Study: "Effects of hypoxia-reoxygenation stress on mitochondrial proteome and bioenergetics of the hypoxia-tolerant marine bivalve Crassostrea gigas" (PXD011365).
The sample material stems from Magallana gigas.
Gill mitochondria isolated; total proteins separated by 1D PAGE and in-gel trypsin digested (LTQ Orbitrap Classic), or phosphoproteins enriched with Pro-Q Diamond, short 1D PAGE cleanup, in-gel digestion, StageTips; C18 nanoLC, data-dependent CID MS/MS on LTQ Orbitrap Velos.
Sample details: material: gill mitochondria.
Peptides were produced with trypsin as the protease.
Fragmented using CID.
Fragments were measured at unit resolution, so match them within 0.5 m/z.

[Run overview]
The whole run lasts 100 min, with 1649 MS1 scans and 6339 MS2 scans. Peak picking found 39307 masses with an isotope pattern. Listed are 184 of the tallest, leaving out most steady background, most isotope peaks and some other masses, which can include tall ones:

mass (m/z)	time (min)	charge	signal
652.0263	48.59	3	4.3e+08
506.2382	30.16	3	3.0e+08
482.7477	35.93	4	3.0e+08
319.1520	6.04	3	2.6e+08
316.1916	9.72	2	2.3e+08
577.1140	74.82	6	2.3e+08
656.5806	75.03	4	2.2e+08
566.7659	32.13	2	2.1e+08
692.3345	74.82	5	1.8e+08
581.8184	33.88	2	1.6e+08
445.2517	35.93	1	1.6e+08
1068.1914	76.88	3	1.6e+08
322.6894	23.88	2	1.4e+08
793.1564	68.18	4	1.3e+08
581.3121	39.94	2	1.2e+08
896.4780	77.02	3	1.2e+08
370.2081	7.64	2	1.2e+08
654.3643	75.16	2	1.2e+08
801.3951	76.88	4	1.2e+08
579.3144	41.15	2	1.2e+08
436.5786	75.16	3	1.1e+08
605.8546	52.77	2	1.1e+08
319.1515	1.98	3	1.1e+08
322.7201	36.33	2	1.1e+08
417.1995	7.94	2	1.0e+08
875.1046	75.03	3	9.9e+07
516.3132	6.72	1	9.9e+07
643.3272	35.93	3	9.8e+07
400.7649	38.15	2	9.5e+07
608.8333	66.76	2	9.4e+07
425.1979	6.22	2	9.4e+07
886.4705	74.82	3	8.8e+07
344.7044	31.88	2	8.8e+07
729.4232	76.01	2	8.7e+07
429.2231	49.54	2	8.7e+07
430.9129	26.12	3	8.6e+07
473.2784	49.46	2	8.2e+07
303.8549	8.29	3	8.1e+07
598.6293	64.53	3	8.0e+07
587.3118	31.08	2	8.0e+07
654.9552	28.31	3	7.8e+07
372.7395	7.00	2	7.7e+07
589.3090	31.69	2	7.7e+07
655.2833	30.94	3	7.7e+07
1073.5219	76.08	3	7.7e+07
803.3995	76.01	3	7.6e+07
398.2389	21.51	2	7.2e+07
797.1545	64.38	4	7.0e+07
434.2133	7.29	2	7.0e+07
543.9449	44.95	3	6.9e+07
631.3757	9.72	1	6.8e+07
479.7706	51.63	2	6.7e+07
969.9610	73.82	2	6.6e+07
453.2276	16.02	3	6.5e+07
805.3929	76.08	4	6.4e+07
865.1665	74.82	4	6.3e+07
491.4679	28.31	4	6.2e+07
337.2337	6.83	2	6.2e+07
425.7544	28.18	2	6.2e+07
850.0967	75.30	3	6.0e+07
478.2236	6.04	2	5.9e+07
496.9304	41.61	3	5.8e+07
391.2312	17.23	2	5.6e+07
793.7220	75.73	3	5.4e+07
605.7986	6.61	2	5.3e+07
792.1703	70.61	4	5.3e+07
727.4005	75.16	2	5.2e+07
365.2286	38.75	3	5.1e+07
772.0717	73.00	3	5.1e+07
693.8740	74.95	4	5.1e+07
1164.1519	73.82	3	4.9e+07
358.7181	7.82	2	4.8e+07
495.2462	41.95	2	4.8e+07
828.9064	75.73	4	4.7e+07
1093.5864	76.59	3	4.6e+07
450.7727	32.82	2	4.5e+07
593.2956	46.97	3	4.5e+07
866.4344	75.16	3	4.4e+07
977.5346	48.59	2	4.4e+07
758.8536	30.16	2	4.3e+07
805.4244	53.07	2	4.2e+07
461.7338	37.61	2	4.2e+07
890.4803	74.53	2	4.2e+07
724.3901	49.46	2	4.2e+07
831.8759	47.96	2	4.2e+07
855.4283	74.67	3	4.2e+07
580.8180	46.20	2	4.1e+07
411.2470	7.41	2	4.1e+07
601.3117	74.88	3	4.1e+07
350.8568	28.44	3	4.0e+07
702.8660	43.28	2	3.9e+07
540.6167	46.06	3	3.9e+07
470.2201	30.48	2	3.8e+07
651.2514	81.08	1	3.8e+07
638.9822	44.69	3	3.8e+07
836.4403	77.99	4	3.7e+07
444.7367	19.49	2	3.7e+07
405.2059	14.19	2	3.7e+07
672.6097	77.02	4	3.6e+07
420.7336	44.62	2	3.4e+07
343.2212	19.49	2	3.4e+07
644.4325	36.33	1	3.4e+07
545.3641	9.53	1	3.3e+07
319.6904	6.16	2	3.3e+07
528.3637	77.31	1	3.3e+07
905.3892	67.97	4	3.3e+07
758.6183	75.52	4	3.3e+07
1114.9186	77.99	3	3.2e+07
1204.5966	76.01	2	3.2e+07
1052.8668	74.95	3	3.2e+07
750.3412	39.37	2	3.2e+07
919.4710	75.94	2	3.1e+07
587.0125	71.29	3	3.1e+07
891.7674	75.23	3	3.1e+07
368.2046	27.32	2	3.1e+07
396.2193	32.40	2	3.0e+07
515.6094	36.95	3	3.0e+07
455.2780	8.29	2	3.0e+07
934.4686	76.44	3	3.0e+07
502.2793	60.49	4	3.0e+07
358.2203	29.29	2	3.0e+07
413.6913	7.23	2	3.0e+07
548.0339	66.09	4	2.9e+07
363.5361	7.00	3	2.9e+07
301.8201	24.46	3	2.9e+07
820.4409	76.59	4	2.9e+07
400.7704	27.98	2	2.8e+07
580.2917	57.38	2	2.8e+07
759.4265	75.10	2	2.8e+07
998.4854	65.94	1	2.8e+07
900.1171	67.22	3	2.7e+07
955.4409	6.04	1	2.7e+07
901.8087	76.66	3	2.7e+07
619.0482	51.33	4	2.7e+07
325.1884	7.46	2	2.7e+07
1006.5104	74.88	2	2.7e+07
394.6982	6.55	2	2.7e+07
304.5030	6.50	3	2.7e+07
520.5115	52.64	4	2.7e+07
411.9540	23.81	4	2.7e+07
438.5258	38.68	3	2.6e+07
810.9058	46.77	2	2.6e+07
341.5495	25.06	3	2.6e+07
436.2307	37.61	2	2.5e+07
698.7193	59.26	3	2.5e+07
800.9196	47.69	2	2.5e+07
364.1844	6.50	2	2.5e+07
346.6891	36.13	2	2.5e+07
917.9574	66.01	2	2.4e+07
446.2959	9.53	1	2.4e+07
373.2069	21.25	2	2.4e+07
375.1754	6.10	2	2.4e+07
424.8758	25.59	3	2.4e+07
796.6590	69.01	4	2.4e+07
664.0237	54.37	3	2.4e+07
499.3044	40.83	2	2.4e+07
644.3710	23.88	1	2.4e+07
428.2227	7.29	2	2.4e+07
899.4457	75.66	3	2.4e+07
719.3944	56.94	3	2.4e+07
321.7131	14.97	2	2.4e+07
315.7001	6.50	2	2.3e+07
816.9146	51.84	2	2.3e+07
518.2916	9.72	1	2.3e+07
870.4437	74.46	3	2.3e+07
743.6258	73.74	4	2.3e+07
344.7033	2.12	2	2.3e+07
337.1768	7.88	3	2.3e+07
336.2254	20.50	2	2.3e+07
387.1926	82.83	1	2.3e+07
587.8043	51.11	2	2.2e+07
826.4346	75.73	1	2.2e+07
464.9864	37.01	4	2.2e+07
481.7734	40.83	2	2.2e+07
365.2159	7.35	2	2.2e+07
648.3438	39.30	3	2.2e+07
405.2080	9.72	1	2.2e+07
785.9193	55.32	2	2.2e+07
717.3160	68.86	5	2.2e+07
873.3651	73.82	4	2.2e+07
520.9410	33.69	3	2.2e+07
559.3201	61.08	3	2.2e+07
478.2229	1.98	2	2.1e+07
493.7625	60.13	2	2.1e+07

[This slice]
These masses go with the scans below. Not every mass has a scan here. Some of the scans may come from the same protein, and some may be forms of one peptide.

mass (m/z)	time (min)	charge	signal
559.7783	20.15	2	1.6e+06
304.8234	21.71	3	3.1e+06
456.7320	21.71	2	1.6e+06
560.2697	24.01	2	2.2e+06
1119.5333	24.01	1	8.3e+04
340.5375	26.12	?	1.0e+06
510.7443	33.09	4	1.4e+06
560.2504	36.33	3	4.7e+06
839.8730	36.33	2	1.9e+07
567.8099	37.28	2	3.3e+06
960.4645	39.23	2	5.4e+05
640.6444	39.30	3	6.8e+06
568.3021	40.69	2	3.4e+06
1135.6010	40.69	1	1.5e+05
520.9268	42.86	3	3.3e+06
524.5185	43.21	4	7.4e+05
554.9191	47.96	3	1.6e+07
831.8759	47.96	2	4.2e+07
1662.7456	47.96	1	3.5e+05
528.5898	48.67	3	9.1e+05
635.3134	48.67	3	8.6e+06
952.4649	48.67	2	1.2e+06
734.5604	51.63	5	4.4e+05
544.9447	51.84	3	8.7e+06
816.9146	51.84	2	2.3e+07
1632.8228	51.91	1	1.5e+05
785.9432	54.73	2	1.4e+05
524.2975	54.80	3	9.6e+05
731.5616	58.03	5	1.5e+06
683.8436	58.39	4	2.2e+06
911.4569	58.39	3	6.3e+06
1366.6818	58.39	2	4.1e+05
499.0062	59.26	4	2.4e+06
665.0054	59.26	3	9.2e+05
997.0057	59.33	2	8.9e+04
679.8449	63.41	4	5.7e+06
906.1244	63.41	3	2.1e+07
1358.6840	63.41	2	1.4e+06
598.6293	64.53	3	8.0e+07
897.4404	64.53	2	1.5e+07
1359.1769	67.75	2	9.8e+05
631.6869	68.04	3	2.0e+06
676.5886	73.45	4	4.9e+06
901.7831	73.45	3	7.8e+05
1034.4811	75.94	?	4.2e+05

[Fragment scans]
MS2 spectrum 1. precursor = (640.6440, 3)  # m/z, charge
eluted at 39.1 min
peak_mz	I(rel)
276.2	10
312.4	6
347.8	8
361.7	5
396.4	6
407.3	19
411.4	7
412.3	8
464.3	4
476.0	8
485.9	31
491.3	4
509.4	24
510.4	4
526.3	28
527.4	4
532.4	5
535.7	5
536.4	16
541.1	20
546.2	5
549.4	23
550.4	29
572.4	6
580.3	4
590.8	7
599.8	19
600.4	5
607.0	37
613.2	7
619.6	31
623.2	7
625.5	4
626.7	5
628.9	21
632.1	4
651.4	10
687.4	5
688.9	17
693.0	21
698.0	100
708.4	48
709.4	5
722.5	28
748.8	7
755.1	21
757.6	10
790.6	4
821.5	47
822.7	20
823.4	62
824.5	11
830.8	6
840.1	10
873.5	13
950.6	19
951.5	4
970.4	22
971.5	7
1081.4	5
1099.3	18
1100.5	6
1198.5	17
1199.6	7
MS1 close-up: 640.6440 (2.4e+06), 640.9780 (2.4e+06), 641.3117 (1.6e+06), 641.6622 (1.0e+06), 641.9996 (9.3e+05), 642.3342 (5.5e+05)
Likeliest peptide: IKVANPVVEM(ox)DGDEMTR
Assignment confidence: 99%
From: Isocitrate dehydrogenase [NADP] (A0A8W8N8J8, Magallana gigas)
Peak identities: 276.2 y2, 312.4 b6++, 361.7 b7++, 407.3 y3, 411.4 b8++, 412.3 b4, 476.0 b9++, 485.9 y8++, 509.4 b5-NH3, 510.4 b5-NH3 M+1, 526.3 b5, 527.4 b5 M+1, 536.4 y4, 549.4 b10++, 550.4 y9++, 590.8 y10-H2O++, 599.8 y10++, 607.0 b11++, 623.2 b6, 651.4 y5, 688.9 y12-H2O++, 693.0 b13++, 698.0 y12++, 708.4 y6, 709.4 y6 M+1, 722.5 b7, 755.1 y13++, 757.6 b14++, 790.6 y14++, 821.5 b8, 822.7 b8 M+1, 823.4 y7, 824.5 y7 M+1, 840.1 y15++, 873.5 b16++, 950.6 b9, 951.5 b9 M+1, 970.4 y8, 971.5 y8 M+1, 1081.4 y9-H2O, 1099.3 y9, 1100.5 y9 M+1, 1198.5 y10, 1199.6 y10 M+1

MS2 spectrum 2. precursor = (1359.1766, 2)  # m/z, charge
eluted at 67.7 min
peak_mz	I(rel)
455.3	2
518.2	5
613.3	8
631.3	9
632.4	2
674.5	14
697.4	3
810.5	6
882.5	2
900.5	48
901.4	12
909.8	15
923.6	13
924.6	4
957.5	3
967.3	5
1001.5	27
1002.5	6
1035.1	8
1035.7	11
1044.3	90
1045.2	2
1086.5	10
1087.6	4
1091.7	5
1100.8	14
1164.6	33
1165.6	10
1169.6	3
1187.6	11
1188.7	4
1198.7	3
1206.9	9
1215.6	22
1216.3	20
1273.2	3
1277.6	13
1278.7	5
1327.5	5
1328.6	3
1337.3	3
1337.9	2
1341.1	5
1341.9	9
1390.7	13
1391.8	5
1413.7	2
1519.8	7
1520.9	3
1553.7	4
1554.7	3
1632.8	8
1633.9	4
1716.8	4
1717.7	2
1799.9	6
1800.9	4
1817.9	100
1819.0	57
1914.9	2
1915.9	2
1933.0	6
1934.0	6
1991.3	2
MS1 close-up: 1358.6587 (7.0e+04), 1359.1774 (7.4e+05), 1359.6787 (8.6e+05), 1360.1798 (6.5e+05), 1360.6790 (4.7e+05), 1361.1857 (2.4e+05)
Likeliest peptide: ATDMVIPGN(deam)GKLELIYTPEGGQEQR
Assignment confidence: 75%
From: Isocitrate dehydrogenase [NADP] (A0A8W8N8J8, Magallana gigas), if the peptide is right
Peak identities: 518.2 b5, 613.3 b6-H2O, 631.3 b6, 632.4 b6 M+1, 674.5 y6, 900.5 y8 or b9, 909.8 y16++ or b17++, 957.5 b10, 967.3 y17++, 1001.5 y9, 1002.5 y9 M+1, 1035.1 y19-H2O++, 1044.3 y19++, 1091.7 y20-H2O++, 1100.8 y20++, 1164.6 y10, 1165.6 y10 M+1, 1198.7 b12, 1206.9 y22-H2O++, 1215.6 y22++, 1273.2 y23++, 1277.6 y11, 1278.7 y11 M+1, 1390.7 y12, 1391.8 y12 M+1, 1519.8 y13, 1520.9 y13 M+1, 1632.8 y14, 1633.9 y14 M+1, 1716.8 b16, 1717.7 b16 M+1, 1817.9 y16, 1819.0 y16 M+1, 1933.0 y17, 1934.0 y17 M+1

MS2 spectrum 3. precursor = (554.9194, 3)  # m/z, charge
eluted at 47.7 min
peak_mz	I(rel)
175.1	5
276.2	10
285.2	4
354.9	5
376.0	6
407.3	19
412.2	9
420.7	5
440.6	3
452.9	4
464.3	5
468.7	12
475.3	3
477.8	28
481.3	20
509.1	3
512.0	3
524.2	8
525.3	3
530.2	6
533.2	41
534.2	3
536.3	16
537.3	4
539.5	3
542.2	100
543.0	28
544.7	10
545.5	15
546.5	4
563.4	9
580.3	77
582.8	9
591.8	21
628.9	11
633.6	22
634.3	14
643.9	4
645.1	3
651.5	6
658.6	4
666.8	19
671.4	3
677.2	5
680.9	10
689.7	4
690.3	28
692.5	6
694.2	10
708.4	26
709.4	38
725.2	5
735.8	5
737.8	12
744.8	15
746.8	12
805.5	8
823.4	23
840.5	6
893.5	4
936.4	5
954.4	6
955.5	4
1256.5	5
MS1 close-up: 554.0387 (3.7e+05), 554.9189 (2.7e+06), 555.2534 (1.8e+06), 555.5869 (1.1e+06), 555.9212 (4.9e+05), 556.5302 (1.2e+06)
Against scan 1, this peptide measures about 257.17 Da lighter. The peaks in common include scan 1's y2, y3, y4, y6 and y7. Shifted by that mass, divided by the ion's charge: scan 1's b10++ to 420.7 (b8++ here), b14++ to 628.9 (b12++ here), b16++ to 744.8 (b14++ here).
Likeliest peptide: VANPVVEMDGDEMTR
Assignment confidence: 99%
From: Isocitrate dehydrogenase [NADP] (A0A8W8N8J8, Magallana gigas)
Peak identities: 175.1 y1, 276.2 y2, 285.2 b3, 407.3 y3, 412.2 y7++, 420.7 b8++, 464.3 b5-NH3, 468.7 y8-H2O++, 477.8 y8++, 481.3 b5, 533.2 y9-H2O++, 536.3 y4, 537.3 y4 M+1, 542.2 y9++, 563.4 b6-NH3, 580.3 b6, 582.8 y10-H2O++, 591.8 y10++, 628.9 b12++, 634.3 y5-NH3, 680.9 y12-H2O++, 694.2 b13++, 708.4 y6, 709.4 b7, 737.8 y13-H2O++, 744.8 b14++, 746.8 y13++, 823.4 y7, 840.5 b8, 936.4 y8-H2O, 954.4 y8, 1256.5 b12

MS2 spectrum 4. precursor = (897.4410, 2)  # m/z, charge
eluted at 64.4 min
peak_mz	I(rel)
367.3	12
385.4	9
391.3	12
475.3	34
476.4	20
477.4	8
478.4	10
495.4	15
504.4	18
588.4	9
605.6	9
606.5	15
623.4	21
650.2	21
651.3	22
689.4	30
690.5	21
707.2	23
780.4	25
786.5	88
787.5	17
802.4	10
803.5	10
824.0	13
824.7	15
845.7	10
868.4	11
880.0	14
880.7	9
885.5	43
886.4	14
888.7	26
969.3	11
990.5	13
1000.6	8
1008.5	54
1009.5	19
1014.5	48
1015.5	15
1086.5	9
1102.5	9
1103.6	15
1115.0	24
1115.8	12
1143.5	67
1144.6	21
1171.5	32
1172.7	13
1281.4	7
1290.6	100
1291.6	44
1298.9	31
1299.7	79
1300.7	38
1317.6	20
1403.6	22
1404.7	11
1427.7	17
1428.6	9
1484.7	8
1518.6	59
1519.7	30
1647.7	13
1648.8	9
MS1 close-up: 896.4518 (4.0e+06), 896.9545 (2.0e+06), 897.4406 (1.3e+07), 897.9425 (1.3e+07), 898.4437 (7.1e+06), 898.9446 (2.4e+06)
Likeliest peptide: FKDIFEEVYQQGYK
Assignment confidence: 99%
From: Isocitrate dehydrogenase [NADP] (A0A8W8N8J8, Magallana gigas)
Peak identities: 367.3 y3, 391.3 b3, 495.4 y4, 504.4 b4, 623.4 y5, 651.3 b5, 780.4 b6, 786.5 y6, 787.5 y6 M+1, 824.0 y13++, 868.4 y7-NH3, 885.5 y7, 886.4 y7 M+1, 888.7 prec-H2O++, 990.5 b8-H2O, 1008.5 b8, 1009.5 b8 M+1, 1014.5 y8, 1015.5 y8 M+1, 1143.5 y9, 1144.6 y9 M+1, 1171.5 b9, 1172.7 b9 M+1, 1281.4 b10-H2O, 1290.6 y10, 1291.6 y10 M+1, 1299.7 b10, 1300.7 b10 M+1, 1403.6 y11, 1404.7 y11 M+1, 1427.7 b11, 1428.6 b11 M+1, 1484.7 b12, 1518.6 y12, 1519.7 y12 M+1, 1647.7 b13, 1648.8 b13 M+1

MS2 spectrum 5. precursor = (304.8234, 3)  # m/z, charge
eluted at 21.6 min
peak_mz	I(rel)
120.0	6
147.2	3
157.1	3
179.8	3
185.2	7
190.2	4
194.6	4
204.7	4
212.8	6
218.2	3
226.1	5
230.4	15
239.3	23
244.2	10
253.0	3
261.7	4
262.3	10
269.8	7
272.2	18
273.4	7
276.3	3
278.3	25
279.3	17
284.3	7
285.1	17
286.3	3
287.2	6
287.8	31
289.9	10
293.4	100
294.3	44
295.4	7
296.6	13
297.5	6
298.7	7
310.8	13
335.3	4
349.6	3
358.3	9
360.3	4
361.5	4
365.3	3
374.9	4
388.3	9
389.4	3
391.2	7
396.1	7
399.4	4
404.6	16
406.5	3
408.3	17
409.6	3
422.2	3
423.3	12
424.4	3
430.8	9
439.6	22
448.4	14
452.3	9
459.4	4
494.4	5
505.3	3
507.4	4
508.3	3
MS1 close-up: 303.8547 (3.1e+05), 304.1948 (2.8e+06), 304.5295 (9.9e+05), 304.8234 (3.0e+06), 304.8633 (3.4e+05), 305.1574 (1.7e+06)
Likeliest peptide: DKNFNFK
Assignment confidence: 85%
From: Alanine--glyoxylate aminotransferase (CGI_10019442, K1QSZ4, Magallana gigas)
Peak identities: 147.2 y1, 244.2 b2, 278.3 y4++, 358.3 b3, 408.3 y3, 505.3 b4

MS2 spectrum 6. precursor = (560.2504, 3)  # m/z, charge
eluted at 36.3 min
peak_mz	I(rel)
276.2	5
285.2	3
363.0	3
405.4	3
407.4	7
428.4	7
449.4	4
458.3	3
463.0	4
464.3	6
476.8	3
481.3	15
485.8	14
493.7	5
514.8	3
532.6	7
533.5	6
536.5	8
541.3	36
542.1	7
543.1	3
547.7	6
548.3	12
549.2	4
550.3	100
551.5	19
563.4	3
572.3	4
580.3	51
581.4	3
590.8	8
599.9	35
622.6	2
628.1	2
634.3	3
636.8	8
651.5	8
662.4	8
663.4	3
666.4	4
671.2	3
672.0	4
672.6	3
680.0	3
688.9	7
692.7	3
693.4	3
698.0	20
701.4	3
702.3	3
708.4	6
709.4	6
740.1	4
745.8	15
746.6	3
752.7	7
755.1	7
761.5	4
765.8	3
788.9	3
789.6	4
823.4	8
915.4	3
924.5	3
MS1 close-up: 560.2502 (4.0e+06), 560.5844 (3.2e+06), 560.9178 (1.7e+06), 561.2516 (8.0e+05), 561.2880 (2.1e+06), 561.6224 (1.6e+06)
Compared with scan 3, this peptide measures about 15.99 Da heavier. The peaks in common include that scan's b3, b5, b6, b7, y2, y4, y6 and y7. Moved by the same mass, divided by the ion's charge: that scan's b12++ to 636.8, y8++ to 485.8, y9++ to 550.3, y10++ to 599.9.
Likeliest peptide: VANPVVEM(ox)DGDEMTR
Assignment confidence: 99%
From: Isocitrate dehydrogenase [NADP] (A0A8W8N8J8, Magallana gigas)
Peak identities: 276.2 y2, 285.2 b3, 481.3 b5, 485.8 y8++, 536.5 y4, 541.3 y9-H2O++, 550.3 y9++, 580.3 b6, 581.4 b6 M+1, 590.8 y10-H2O++, 599.9 y10++, 636.8 b12++, 651.5 y5, 698.0 y12++, 708.4 y6, 709.4 b7, 823.4 y7

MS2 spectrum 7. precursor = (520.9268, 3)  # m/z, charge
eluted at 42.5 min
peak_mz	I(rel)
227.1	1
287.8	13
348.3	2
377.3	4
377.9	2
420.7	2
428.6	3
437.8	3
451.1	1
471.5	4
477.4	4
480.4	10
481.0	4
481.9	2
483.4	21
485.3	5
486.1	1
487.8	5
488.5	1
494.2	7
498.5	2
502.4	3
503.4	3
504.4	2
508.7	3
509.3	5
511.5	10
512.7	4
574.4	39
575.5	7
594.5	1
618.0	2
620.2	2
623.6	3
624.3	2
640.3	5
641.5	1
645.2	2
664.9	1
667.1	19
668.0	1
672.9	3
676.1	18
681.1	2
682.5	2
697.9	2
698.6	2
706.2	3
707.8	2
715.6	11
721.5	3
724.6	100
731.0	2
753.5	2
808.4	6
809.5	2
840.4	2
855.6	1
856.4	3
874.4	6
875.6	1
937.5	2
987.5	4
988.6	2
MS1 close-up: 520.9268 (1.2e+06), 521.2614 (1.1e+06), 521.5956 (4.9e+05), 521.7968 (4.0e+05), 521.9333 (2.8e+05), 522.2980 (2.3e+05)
Likeliest peptide: IPYHIESFPENSK
Assignment confidence: 99%
From: Alanine--glyoxylate aminotransferase (CGI_10019442, K1QSZ4, Magallana gigas)
Peak identities: 287.8 y5++, 377.3 b6++, 477.4 y4, 483.4 y12+++ or a4, 511.5 b4, 574.4 y5, 575.5 y5 M+1, 624.3 b5, 667.1 y11-H2O++, 676.1 y11++, 715.6 y12-H2O++, 721.5 y6, 724.6 y12++, 753.5 b6, 808.4 y7, 809.5 y7 M+1, 840.4 b7, 987.5 b8, 988.6 b8 M+1

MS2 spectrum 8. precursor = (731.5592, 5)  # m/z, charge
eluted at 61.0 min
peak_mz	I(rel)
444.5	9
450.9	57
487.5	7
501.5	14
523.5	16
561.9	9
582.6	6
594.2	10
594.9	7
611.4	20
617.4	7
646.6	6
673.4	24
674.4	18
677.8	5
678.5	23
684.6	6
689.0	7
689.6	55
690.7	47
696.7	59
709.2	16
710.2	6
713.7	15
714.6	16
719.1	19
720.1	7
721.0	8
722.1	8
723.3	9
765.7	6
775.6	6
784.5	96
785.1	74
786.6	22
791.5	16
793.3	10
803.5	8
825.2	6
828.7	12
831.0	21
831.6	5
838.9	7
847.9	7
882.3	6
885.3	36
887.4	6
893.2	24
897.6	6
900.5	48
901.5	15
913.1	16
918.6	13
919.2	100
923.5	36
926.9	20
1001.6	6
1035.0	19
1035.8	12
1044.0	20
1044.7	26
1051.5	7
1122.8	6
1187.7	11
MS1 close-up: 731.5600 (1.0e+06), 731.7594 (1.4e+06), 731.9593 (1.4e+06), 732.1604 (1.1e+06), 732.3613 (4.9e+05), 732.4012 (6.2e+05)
Likeliest peptide: HAHGDQYKATDMVIPGN(deam)GKLELIYTPEGGQEQR
Assignment confidence: 80%
Alternative assignments: HAHGDQYKATDMVIPGNGKLELIYTPEGGQEQR picked at isotope +1, probability 5%
From: Isocitrate dehydrogenase [NADP] (A0A8W8N8J8, Magallana gigas)
Peak identities, assuming the first: 450.9 y8++, 501.5 y9++, 617.4 y5, 678.5 b12++, 696.7 y19+++, 784.5 b14++, 793.3 b22+++, 803.5 y7, 831.0 b23+++, 885.3 b24+++, 900.5 y8, 901.5 y8 M+1, 919.2 b17++, 1001.6 y9, 1044.0 y19++

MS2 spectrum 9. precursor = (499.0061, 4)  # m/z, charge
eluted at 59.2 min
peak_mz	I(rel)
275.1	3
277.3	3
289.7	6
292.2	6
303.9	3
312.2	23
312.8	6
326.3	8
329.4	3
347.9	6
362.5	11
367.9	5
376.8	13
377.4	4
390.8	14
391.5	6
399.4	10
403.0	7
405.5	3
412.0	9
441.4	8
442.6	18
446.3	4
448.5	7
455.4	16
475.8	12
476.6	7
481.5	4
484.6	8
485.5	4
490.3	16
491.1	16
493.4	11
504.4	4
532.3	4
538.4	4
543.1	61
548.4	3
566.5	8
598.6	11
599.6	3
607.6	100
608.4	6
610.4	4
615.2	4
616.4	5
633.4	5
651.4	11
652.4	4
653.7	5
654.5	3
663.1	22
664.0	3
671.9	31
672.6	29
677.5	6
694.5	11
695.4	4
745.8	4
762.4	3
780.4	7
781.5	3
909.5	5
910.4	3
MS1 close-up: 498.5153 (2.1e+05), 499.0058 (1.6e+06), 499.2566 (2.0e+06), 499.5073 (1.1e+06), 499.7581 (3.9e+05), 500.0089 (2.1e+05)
Against scan 4, this peptide measures about 199.13 Da heavier. The peaks in common include that scan's b4, b5 and b6. Moved by the same mass: scan 4's y4 to 694.5 (y6 here).
Likeliest peptide: FKDIFEEVYQQGYKAK
Assignment confidence: 99%
From: Isocitrate dehydrogenase [NADP] (A0A8W8N8J8, Magallana gigas)
Peak identities: 362.5 y9+++, 390.8 b6++, 412.0 y7++, 455.4 b7++, 493.4 y8++, 504.4 b4, 543.1 y9++, 548.4 y5-H2O, 598.6 y10-H2O++, 607.6 y10++, 633.4 b5-H2O, 651.4 b5, 652.4 b5 M+1, 663.1 y11-H2O++, 671.9 y11++, 694.5 y6, 695.4 y6 M+1, 762.4 b6-H2O, 780.4 b6, 781.5 b6 M+1, 909.5 b7, 910.4 b7 M+1

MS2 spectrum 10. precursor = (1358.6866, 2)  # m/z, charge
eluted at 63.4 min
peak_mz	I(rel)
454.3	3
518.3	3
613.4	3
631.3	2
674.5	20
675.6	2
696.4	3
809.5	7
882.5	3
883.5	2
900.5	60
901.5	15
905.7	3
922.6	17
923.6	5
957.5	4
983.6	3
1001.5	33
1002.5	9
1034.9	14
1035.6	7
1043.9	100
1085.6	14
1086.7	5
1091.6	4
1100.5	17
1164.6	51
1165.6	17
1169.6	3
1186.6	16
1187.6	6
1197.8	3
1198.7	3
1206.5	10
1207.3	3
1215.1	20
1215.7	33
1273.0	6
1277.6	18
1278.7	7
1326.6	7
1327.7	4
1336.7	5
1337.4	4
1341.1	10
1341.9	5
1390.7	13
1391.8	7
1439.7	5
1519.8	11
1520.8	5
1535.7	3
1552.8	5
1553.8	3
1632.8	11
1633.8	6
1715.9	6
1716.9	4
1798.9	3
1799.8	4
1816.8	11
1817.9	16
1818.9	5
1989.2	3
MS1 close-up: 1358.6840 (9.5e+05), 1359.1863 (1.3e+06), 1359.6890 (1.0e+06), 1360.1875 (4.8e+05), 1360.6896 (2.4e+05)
Likeliest peptide: ATDMVIPGNGKLELIYTPEGGQEQR
Assignment confidence: 99%
From: Isocitrate dehydrogenase [NADP] (A0A8W8N8J8, Magallana gigas)
Peak identities: 518.3 b5, 613.4 b6-H2O, 631.3 b6, 674.5 y6, 675.6 y6 M+1, 900.5 y8, 901.5 y8 M+1, 983.6 y9-H2O, 1001.5 y9, 1002.5 y9 M+1, 1043.9 y19++, 1100.5 y20++, 1164.6 y10, 1165.6 y10 M+1, 1169.6 a12, 1197.8 b12, 1215.1 y22++, 1277.6 y11, 1278.7 y11 M+1, 1326.6 b13, 1327.7 b13 M+1, 1390.7 y12, 1391.8 y12 M+1, 1439.7 b14, 1519.8 y13, 1520.8 y13 M+1, 1552.8 b15, 1553.8 b15 M+1, 1632.8 y14, 1633.8 y14 M+1, 1715.9 b16, 1716.9 b16 M+1, 1798.9 b17-H2O, 1816.8 b17, 1817.9 y16, 1818.9 y16 M+1, 1989.2 y18

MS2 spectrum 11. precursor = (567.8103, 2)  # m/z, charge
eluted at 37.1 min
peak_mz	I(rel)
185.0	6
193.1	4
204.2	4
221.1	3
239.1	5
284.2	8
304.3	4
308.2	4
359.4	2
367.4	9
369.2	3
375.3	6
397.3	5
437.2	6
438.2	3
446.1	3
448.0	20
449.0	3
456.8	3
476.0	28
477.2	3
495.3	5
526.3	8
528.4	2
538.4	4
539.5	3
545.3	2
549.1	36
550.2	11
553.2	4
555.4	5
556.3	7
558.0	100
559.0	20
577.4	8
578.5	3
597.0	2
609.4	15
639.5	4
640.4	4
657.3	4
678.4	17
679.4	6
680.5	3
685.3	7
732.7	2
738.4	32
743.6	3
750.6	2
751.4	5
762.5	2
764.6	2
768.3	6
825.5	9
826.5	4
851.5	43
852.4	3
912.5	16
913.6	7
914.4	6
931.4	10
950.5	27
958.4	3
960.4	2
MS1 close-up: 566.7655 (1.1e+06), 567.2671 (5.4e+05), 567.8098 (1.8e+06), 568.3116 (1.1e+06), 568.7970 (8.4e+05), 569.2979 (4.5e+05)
Likeliest peptide: ALVLENGAYGK
Assignment confidence: 99%
From: Alanine--glyoxylate aminotransferase (CGI_10019442, K1QSZ4, Magallana gigas)
Peak identities: 185.0 b2, 204.2 y2, 284.2 b3, 367.4 y3, 397.3 b4, 476.0 y9++, 495.3 y5, 526.3 b5, 609.4 y6, 738.4 y7, 750.6 b8-H2O, 751.4 b8-NH3, 768.3 b8, 851.5 y8, 852.4 y8 M+1, 931.4 b9, 950.5 y9

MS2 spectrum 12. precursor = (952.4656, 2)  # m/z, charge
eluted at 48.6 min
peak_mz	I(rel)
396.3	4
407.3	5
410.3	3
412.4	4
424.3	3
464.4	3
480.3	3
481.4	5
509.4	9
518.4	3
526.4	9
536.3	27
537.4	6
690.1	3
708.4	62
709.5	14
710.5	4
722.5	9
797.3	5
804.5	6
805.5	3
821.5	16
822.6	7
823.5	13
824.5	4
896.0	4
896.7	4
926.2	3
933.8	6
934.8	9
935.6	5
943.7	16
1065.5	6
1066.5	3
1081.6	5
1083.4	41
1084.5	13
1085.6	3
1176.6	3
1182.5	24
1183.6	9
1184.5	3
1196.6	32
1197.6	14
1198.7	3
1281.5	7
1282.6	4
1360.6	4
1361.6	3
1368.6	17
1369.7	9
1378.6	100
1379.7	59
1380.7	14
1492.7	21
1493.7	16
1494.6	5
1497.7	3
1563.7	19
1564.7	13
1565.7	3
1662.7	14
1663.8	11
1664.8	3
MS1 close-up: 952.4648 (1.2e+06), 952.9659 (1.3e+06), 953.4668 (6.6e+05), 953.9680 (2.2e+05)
Compared with scan 1, the neutral mass is about 15.99 Da lighter. The peaks in common include that scan's b4, b5, b7, b8, y3, y4, y6 and y7. Shifted by that mass: scan 1's y9 to 1083.4, y10 to 1182.5.
Likeliest peptide: IKVANPVVEMDGDEMTR
Assignment confidence: 99%
From: Isocitrate dehydrogenase [NADP] (A0A8W8N8J8, Magallana gigas)
Peak identities: 407.3 y3, 412.4 b4, 509.4 b5-NH3, 518.4 y4-H2O, 526.4 b5, 536.3 y4, 537.4 y4 M+1, 708.4 y6, 709.5 y6 M+1, 722.5 b7, 804.5 b8-NH3, 805.5 b8-NH3 M+1, 821.5 b8, 822.6 b8 M+1, 823.5 y7, 824.5 y7 M+1, 896.0 y16++, 943.7 prec-H2O++, 1065.5 y9-H2O, 1081.6 b10, 1083.4 y9, 1084.5 y9 M+1, 1182.5 y10, 1183.6 y10 M+1, 1196.6 b11, 1197.6 b11 M+1, 1281.5 y11, 1282.6 y11 M+1, 1360.6 y12-H2O, 1368.6 b13, 1369.7 b13 M+1, 1378.6 y12, 1379.7 y12 M+1, 1492.7 y13, 1493.7 y13 M+1, 1497.7 b14, 1563.7 y14, 1564.7 y14 M+1, 1662.7 y15, 1663.8 y15 M+1

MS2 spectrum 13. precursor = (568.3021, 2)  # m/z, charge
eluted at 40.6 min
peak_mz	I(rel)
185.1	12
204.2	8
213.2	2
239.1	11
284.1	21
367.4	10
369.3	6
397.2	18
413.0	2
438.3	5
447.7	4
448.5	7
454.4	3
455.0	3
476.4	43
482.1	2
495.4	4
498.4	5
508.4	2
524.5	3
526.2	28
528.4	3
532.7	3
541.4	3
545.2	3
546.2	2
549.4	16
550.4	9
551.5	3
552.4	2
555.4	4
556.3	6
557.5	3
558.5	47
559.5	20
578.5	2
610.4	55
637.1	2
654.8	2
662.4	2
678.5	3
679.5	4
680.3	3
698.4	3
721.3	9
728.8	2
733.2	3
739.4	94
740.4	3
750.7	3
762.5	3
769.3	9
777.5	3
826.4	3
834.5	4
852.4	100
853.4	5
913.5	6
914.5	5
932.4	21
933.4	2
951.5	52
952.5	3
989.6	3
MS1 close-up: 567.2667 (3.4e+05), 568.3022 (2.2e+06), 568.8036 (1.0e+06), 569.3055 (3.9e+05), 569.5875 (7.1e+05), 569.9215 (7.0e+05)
Relative to scan 11, this peptide measures about 0.98 Da heavier. Recurring here: that scan's b2, b3, b4, b5, y2, y3, y5 and y9++.
Likeliest peptide: ALVLEN(deam)GAYGK
Assignment confidence: 99%
From: Alanine--glyoxylate aminotransferase (CGI_10019442, K1QSZ4, Magallana gigas)
Peak identities: 185.1 b2, 204.2 y2, 284.1 b3, 367.4 y3, 369.3 a4, 397.2 b4, 438.3 y4, 476.4 y9++, 495.4 y5, 508.4 b5-H2O, 526.2 b5, 610.4 y6, 698.4 b7, 721.3 y7-H2O, 739.4 y7, 740.4 y7 M+1, 769.3 b8, 834.5 y8-H2O, 852.4 y8, 853.4 y8 M+1, 932.4 b9, 951.5 y9, 952.5 y9 M+1, 989.6 b10

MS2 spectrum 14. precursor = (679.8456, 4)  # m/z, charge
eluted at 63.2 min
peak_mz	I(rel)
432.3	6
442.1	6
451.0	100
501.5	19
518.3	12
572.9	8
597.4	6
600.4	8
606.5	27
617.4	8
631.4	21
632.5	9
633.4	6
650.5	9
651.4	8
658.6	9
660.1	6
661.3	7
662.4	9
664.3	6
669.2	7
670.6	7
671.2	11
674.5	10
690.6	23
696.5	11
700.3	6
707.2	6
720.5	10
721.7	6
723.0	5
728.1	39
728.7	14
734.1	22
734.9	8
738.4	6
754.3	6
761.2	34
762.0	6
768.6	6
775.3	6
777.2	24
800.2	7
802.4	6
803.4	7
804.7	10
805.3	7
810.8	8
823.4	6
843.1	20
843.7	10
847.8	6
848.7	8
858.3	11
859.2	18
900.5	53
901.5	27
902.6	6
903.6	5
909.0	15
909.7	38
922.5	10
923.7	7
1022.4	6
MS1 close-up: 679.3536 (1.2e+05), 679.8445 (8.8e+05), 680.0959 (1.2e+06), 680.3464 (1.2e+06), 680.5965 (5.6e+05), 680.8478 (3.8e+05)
The same neutral mass as scan 10, in a different charge state and at about the same time. Recurring here: that scan's b5, b6, y6 and y8.
Likeliest peptide: ATDMVIPGNGKLELIYTPEGGQEQR
Assignment confidence: 99%
From: Isocitrate dehydrogenase [NADP] (A0A8W8N8J8, Magallana gigas)
Peak identities: 432.3 y3, 451.0 y8++, 501.5 y9++, 518.3 b5, 600.4 y5-NH3, 617.4 y5, 631.4 b6, 632.5 b6 M+1, 674.5 y6, 720.5 b14++, 734.1 y20+++, 777.2 b15++, 803.4 y7, 810.8 y22+++, 900.5 y8, 901.5 y8 M+1, 909.0 b17++, 909.7 y16++

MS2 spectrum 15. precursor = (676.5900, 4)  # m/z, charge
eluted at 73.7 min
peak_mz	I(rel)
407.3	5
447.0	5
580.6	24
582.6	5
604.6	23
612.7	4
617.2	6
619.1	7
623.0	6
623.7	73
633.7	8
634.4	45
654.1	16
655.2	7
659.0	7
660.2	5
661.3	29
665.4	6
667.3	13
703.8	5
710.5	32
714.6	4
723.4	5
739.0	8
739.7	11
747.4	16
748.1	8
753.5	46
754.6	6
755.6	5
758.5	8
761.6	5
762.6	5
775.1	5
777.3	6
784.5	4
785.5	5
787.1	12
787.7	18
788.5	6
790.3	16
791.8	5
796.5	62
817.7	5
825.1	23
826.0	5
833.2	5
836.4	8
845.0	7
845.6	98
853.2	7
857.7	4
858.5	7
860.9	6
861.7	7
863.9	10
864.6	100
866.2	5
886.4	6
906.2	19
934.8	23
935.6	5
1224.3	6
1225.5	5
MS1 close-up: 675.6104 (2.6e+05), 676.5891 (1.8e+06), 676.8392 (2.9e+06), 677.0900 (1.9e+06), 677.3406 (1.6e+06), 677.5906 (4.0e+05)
Likeliest peptide: LGFEEFLGPEHDGYIITSYKYPK
Assignment confidence: 99%
From: Alanine--glyoxylate aminotransferase (CGI_10019442, K1QSZ4, Magallana gigas)
Peak identities: 407.3 y3, 604.6 y15+++, 623.7 y16+++, 661.3 y17+++, 667.3 y11++, 710.5 y18+++, 723.4 b6, 753.5 y19+++, 785.5 y6, 790.3 y20-H2O+++, 796.5 b14++, 836.4 b7, 864.6 y22+++, 886.4 y7, 906.2 y15++, 934.8 y16++

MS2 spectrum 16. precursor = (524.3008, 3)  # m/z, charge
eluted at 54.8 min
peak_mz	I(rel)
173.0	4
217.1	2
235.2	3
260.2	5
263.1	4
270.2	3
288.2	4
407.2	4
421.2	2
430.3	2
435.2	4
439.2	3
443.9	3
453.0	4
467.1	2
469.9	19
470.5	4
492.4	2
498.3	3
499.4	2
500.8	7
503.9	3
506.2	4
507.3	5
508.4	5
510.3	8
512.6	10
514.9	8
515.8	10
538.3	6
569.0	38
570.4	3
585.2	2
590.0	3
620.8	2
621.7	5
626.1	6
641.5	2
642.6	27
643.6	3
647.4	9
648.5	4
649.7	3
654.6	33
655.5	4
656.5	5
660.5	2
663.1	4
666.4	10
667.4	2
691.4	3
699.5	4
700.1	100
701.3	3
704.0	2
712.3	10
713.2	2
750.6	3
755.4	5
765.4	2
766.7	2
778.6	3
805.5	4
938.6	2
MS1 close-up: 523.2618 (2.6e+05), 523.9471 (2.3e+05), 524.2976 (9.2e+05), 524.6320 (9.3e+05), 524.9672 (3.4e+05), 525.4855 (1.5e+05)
Likeliest peptide: ATDFVVPGPGKLELK
Assignment confidence: 90%
From: a variant or close relative of Isocitrate dehydrogenase [NADP] (A0A8W8N8J8, Magallana gigas)
Peak identities: 173.0 b2, 288.2 b3, 435.2 b4, 469.9 y9++, 510.3 y10-H2O++, 569.0 y11++, 642.6 y12++, 647.4 b13-H2O++, 700.1 y13++, 712.3 b7-H2O, 713.2 b7-H2O M+1, 750.6 y14++, 938.6 y9

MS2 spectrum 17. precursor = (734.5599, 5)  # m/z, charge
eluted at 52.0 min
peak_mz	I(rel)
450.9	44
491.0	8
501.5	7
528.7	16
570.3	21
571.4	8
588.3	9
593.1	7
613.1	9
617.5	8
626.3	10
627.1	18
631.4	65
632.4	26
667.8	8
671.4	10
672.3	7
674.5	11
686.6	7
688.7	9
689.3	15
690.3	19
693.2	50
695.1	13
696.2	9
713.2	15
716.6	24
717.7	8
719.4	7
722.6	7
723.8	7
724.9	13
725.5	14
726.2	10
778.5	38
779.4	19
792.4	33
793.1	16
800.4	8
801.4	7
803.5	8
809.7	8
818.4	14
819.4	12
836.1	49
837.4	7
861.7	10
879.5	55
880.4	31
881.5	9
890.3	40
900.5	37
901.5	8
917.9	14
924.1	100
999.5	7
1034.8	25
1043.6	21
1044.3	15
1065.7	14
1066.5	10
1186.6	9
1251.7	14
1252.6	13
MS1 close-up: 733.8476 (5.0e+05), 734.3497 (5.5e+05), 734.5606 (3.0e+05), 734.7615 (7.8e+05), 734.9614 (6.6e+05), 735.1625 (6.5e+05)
Against scan 10, the neutral mass is about 952.40 Da heavier. Recurring here: that scan's y6, y8 and y19++.
Likeliest peptide: HAHGDQYKATDM(ox)VIPGNGKLELIYTPEGGQEQR
Assignment confidence: 90%
From: Isocitrate dehydrogenase [NADP] (A0A8W8N8J8, Magallana gigas)
Peak identities: 450.9 y8++, 501.5 y9++, 613.1 b11++, 617.5 y5, 674.5 y6, 686.6 b12++, 803.5 y7, 836.1 b23+++, 890.3 b24+++, 900.5 y8, 901.5 y8 M+1, 924.1 b25+++, 999.5 b27+++, 1043.6 y19++

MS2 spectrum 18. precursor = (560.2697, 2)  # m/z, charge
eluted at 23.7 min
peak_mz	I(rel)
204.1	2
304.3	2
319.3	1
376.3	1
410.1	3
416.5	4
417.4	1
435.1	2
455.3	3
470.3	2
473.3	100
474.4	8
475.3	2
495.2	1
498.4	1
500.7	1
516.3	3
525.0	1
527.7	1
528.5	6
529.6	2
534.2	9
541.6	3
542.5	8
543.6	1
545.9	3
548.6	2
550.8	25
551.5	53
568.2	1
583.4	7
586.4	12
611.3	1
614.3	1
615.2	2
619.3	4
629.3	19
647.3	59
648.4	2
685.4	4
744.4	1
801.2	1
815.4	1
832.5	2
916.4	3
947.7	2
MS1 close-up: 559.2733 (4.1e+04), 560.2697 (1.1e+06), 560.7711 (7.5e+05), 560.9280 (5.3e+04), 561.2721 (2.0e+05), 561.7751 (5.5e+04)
Likeliest peptide: ATDM(ox)VIPGN(deam)GK
Assignment confidence: 99%
From: Isocitrate dehydrogenase [NADP] (A0A8W8N8J8, Magallana gigas)
Peak identities: 204.1 y2, 455.3 y5-H2O, 473.3 y5, 534.2 b5, 551.5 prec-H2O++, 586.4 y6, 619.3 a6, 629.3 b6-H2O, 647.3 b6, 648.4 b6 M+1, 685.4 y7, 832.5 y8, 916.4 b9

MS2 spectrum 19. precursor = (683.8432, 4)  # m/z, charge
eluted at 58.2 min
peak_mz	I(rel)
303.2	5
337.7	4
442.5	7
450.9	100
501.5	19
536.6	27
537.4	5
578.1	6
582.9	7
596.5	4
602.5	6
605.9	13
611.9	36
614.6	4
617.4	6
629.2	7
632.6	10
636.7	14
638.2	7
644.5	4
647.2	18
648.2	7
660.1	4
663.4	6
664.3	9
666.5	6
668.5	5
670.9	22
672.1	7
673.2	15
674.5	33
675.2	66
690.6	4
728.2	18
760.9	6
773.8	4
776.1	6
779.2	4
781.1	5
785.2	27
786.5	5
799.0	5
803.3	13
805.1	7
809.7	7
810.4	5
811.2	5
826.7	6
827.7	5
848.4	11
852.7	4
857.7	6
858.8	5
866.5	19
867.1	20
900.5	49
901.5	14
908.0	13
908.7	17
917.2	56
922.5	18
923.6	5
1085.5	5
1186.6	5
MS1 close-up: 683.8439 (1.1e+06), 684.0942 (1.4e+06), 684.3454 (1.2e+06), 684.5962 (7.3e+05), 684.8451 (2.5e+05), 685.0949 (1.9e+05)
Against scan 10, this peptide measures about 15.99 Da heavier. Shared peaks include that scan's y6 and y8. Moved by the same mass: that scan's b6 to 647.2.
Likeliest peptide: ATDM(ox)VIPGNGKLELIYTPEGGQEQR
Assignment confidence: 99%
From: Isocitrate dehydrogenase [NADP] (A0A8W8N8J8, Magallana gigas)
Peak identities: 303.2 y2, 337.7 y6++, 450.9 y8++, 501.5 y9++, 617.4 y5, 629.2 b6-H2O, 647.2 b6, 648.2 b6 M+1, 674.5 y6, 785.2 b15++, 803.3 y7, 866.5 b16++, 900.5 y8, 901.5 y8 M+1, 908.0 b17-H2O++, 917.2 b17++

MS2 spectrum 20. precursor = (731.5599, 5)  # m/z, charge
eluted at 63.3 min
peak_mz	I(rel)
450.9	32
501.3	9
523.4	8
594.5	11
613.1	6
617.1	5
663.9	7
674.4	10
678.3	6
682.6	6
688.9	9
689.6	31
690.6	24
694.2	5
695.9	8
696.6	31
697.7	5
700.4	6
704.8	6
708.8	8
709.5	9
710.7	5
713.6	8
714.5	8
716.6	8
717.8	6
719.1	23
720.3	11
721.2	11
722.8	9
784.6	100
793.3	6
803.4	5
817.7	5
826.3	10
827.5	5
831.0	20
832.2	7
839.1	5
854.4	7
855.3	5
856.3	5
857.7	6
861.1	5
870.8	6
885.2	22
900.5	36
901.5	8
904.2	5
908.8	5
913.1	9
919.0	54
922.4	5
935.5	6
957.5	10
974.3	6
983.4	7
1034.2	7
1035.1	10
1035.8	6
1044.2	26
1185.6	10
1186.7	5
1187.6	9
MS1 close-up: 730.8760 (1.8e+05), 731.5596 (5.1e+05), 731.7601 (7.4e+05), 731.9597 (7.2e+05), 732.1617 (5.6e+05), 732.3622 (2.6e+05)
Against scan 17, this peptide measures about 15.00 Da lighter. Shared peaks include that scan's y6, y7, y8 and y8++. Moved by the same mass, divided by the ion's charge: that scan's b23+++ to 831.0, b24+++ to 885.2.
Likeliest peptide: HAHGDQYKATDMVIPGN(deam)GKLELIYTPEGGQEQR
Assignment confidence: 80%
From: Isocitrate dehydrogenase [NADP] (A0A8W8N8J8, Magallana gigas), if the peptide is right
Peak identities: 450.9 y8++, 674.4 y6, 678.3 b12++, 695.9 y12++, 696.6 y19+++, 784.6 b14++, 803.4 y7, 831.0 b23+++, 885.2 b24+++, 900.5 y8, 901.5 y8 M+1, 919.0 b17++ or b25+++, 983.4 y9-H2O, 1035.1 y19-H2O++, 1044.2 y19++

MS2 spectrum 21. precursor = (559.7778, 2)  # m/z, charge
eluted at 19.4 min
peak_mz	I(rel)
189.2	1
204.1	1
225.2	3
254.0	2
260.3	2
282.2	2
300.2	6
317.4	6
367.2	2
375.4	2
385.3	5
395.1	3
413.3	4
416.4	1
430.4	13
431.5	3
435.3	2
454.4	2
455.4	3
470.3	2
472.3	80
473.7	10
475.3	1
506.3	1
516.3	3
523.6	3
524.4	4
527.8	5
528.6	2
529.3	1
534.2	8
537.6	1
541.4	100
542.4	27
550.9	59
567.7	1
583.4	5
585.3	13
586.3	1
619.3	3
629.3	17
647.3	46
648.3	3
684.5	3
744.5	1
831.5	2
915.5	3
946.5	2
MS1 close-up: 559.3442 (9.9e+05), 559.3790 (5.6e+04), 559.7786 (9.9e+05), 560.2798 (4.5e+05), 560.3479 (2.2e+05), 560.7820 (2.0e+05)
Compared with scan 18, this peptide measures about 0.98 Da lighter. The peaks in common include that scan's b5, b6 and y2.
Likeliest peptide: ATDM(ox)VIPGNGK
Assignment confidence: 99%
From: Isocitrate dehydrogenase [NADP] (A0A8W8N8J8, Magallana gigas)
Peak identities: 204.1 y2, 260.3 a3, 300.2 y3-H2O, 472.3 y5, 473.7 y9++, 516.3 b5-H2O, 524.4 y10++, 534.2 b5, 550.9 prec-H2O++, 585.3 y6, 586.3 y6 M+1, 619.3 a6, 629.3 b6-H2O, 647.3 b6, 648.3 b6 M+1, 684.5 y7, 915.5 b9

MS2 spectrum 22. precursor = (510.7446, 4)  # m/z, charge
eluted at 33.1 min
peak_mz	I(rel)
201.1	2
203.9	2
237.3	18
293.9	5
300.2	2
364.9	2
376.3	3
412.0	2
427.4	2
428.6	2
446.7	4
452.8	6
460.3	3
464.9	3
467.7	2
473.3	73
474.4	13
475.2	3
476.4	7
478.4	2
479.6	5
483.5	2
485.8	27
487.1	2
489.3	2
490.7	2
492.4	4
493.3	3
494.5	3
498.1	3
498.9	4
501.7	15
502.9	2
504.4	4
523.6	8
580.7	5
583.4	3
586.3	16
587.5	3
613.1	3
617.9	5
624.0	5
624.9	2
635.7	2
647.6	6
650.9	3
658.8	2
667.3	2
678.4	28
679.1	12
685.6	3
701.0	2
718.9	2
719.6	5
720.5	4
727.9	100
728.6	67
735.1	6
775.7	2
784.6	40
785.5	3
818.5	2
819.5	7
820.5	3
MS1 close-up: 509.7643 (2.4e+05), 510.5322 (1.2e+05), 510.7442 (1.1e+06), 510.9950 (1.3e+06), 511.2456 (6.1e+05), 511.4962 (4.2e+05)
Likeliest peptide: HAHGDQYKATDMVIPGN(deam)GK
Assignment confidence: 80%
From: Isocitrate dehydrogenase [NADP] (A0A8W8N8J8, Magallana gigas), if the peptide is right
Peak identities: 237.3 y5++, 376.3 y4, 473.3 y5, 474.4 y5 M+1, 485.8 b13+++, 523.6 b14+++, 586.3 y6, 587.5 y6 M+1, 678.4 b12++, 727.9 b13++, 784.6 b14++, 819.5 y15++

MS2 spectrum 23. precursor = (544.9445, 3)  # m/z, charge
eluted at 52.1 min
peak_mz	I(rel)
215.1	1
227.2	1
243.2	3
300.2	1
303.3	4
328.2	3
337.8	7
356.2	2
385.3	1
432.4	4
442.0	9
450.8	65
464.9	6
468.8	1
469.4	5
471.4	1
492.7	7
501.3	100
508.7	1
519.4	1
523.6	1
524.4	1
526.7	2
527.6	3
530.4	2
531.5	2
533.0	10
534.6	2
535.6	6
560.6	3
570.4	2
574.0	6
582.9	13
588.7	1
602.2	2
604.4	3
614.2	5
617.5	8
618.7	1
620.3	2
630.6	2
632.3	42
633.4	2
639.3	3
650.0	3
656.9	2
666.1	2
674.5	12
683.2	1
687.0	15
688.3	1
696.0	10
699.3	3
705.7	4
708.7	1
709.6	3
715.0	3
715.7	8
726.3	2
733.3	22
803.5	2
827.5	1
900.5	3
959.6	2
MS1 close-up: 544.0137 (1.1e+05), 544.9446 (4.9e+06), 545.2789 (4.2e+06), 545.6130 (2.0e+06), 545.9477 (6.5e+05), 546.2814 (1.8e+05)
Relative to scan 14, the neutral mass is about 1083.54 Da lighter. The peaks in common include that scan's y3, y5, y6, y7, y8, y8++ and y9++.
Likeliest peptide: LELIYTPEGGQEQR
Assignment confidence: 99%
From: Isocitrate dehydrogenase [NADP] (A0A8W8N8J8, Magallana gigas)
Peak identities: 243.2 b2, 303.3 y2, 337.8 y6++, 356.2 b3, 432.4 y3, 442.0 y8-H2O++, 450.8 y8++, 469.4 b4, 501.3 y9++, 582.9 y10++, 617.5 y5, 632.3 b5, 633.4 b5 M+1, 639.3 y11++, 666.1 b12++, 674.5 y6, 687.0 y12-H2O++, 696.0 y12++, 733.3 b6, 803.5 y7, 900.5 y8, 959.6 b8

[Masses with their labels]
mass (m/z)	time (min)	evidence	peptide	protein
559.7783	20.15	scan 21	ATDM(ox)VIPGNGK	Isocitrate dehydrogenase [NADP] (A0A8W8N8J8)
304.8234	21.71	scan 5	DKNFNFK	Alanine--glyoxylate aminotransferase (K1QSZ4)
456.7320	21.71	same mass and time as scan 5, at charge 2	DKNFNFK	Alanine--glyoxylate aminotransferase (K1QSZ4)
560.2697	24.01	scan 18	ATDM(ox)VIPGN(deam)GK	Isocitrate dehydrogenase [NADP] (A0A8W8N8J8)
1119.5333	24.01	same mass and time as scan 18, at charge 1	ATDM(ox)VIPGN(deam)GK	Isocitrate dehydrogenase [NADP] (A0A8W8N8J8)
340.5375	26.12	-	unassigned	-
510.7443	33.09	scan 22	HAHGDQYKATDMVIPGN(deam)GK (uncertain)	Isocitrate dehydrogenase [NADP] (A0A8W8N8J8), if the peptide is right
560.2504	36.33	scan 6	VANPVVEM(ox)DGDEMTR	Isocitrate dehydrogenase [NADP] (A0A8W8N8J8)
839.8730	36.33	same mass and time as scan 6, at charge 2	VANPVVEM(ox)DGDEMTR	Isocitrate dehydrogenase [NADP] (A0A8W8N8J8)
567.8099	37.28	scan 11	ALVLENGAYGK	Alanine--glyoxylate aminotransferase (K1QSZ4)
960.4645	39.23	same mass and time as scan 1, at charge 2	IKVANPVVEM(ox)DGDEMTR	Isocitrate dehydrogenase [NADP] (A0A8W8N8J8)
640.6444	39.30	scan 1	IKVANPVVEM(ox)DGDEMTR	Isocitrate dehydrogenase [NADP] (A0A8W8N8J8)
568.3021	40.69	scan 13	ALVLEN(deam)GAYGK	Alanine--glyoxylate aminotransferase (K1QSZ4)
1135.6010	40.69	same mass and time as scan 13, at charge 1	ALVLEN(deam)GAYGK	Alanine--glyoxylate aminotransferase (K1QSZ4)
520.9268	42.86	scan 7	IPYHIESFPENSK	Alanine--glyoxylate aminotransferase (K1QSZ4)
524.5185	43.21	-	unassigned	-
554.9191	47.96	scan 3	VANPVVEMDGDEMTR	Isocitrate dehydrogenase [NADP] (A0A8W8N8J8)
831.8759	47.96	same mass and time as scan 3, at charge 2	VANPVVEMDGDEMTR	Isocitrate dehydrogenase [NADP] (A0A8W8N8J8)
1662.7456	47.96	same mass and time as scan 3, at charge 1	VANPVVEMDGDEMTR	Isocitrate dehydrogenase [NADP] (A0A8W8N8J8)
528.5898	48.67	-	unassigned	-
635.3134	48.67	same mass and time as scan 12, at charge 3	IKVANPVVEMDGDEMTR	Isocitrate dehydrogenase [NADP] (A0A8W8N8J8)
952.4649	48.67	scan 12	IKVANPVVEMDGDEMTR	Isocitrate dehydrogenase [NADP] (A0A8W8N8J8)
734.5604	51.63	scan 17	HAHGDQYKATDM(ox)VIPGNGKLELIYTPEGGQEQR	Isocitrate dehydrogenase [NADP] (A0A8W8N8J8)
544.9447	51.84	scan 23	LELIYTPEGGQEQR	Isocitrate dehydrogenase [NADP] (A0A8W8N8J8)
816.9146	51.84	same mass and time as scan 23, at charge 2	LELIYTPEGGQEQR	Isocitrate dehydrogenase [NADP] (A0A8W8N8J8)
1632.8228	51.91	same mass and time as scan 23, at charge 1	LELIYTPEGGQEQR	Isocitrate dehydrogenase [NADP] (A0A8W8N8J8)
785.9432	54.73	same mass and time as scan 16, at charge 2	ATDFVVPGPGKLELK	a variant or close relative of Isocitrate dehydrogenase [NADP] (A0A8W8N8J8)
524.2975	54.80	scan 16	ATDFVVPGPGKLELK	a variant or close relative of Isocitrate dehydrogenase [NADP] (A0A8W8N8J8)
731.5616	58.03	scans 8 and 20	HAHGDQYKATDMVIPGN(deam)GKLELIYTPEGGQEQR (uncertain)	Isocitrate dehydrogenase [NADP] (A0A8W8N8J8), if the peptide is right
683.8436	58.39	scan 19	ATDM(ox)VIPGNGKLELIYTPEGGQEQR	Isocitrate dehydrogenase [NADP] (A0A8W8N8J8)
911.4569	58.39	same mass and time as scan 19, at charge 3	ATDM(ox)VIPGNGKLELIYTPEGGQEQR	Isocitrate dehydrogenase [NADP] (A0A8W8N8J8)
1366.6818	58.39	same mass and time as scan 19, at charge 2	ATDM(ox)VIPGNGKLELIYTPEGGQEQR	Isocitrate dehydrogenase [NADP] (A0A8W8N8J8)
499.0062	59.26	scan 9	FKDIFEEVYQQGYKAK	Isocitrate dehydrogenase [NADP] (A0A8W8N8J8)
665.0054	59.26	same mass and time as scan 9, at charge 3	FKDIFEEVYQQGYKAK	Isocitrate dehydrogenase [NADP] (A0A8W8N8J8)
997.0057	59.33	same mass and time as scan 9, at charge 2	FKDIFEEVYQQGYKAK	Isocitrate dehydrogenase [NADP] (A0A8W8N8J8)
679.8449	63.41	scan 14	ATDMVIPGNGKLELIYTPEGGQEQR	Isocitrate dehydrogenase [NADP] (A0A8W8N8J8)
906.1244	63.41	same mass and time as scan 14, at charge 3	ATDMVIPGNGKLELIYTPEGGQEQR	Isocitrate dehydrogenase [NADP] (A0A8W8N8J8)
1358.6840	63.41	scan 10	ATDMVIPGNGKLELIYTPEGGQEQR	Isocitrate dehydrogenase [NADP] (A0A8W8N8J8)
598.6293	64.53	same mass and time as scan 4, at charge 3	FKDIFEEVYQQGYK	Isocitrate dehydrogenase [NADP] (A0A8W8N8J8)
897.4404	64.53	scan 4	FKDIFEEVYQQGYK	Isocitrate dehydrogenase [NADP] (A0A8W8N8J8)
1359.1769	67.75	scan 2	ATDMVIPGN(deam)GKLELIYTPEGGQEQR (uncertain)	Isocitrate dehydrogenase [NADP] (A0A8W8N8J8), if the peptide is right
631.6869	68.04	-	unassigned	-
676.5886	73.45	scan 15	LGFEEFLGPEHDGYIITSYKYPK	Alanine--glyoxylate aminotransferase (K1QSZ4)
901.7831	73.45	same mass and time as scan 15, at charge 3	LGFEEFLGPEHDGYIITSYKYPK	Alanine--glyoxylate aminotransferase (K1QSZ4)
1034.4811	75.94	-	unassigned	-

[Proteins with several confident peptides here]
- Scans 1, 3, 4, 6, 8, 9, 10, 12, 14, 16, 17, 18, 19, 21 and 23: 9 peptides of Isocitrate dehydrogenase [NADP] (A0A8W8N8J8, Magallana gigas) or of its close relatives. Scans 2, 20 and 22 may belong here too.
- Scans 5, 7, 11, 13 and 15: 4 peptides of Alanine--glyoxylate aminotransferase (CGI_10019442, K1QSZ4, Magallana gigas). These scans cover residues 123-133, 144-156 and 326-355 of its 413 residues.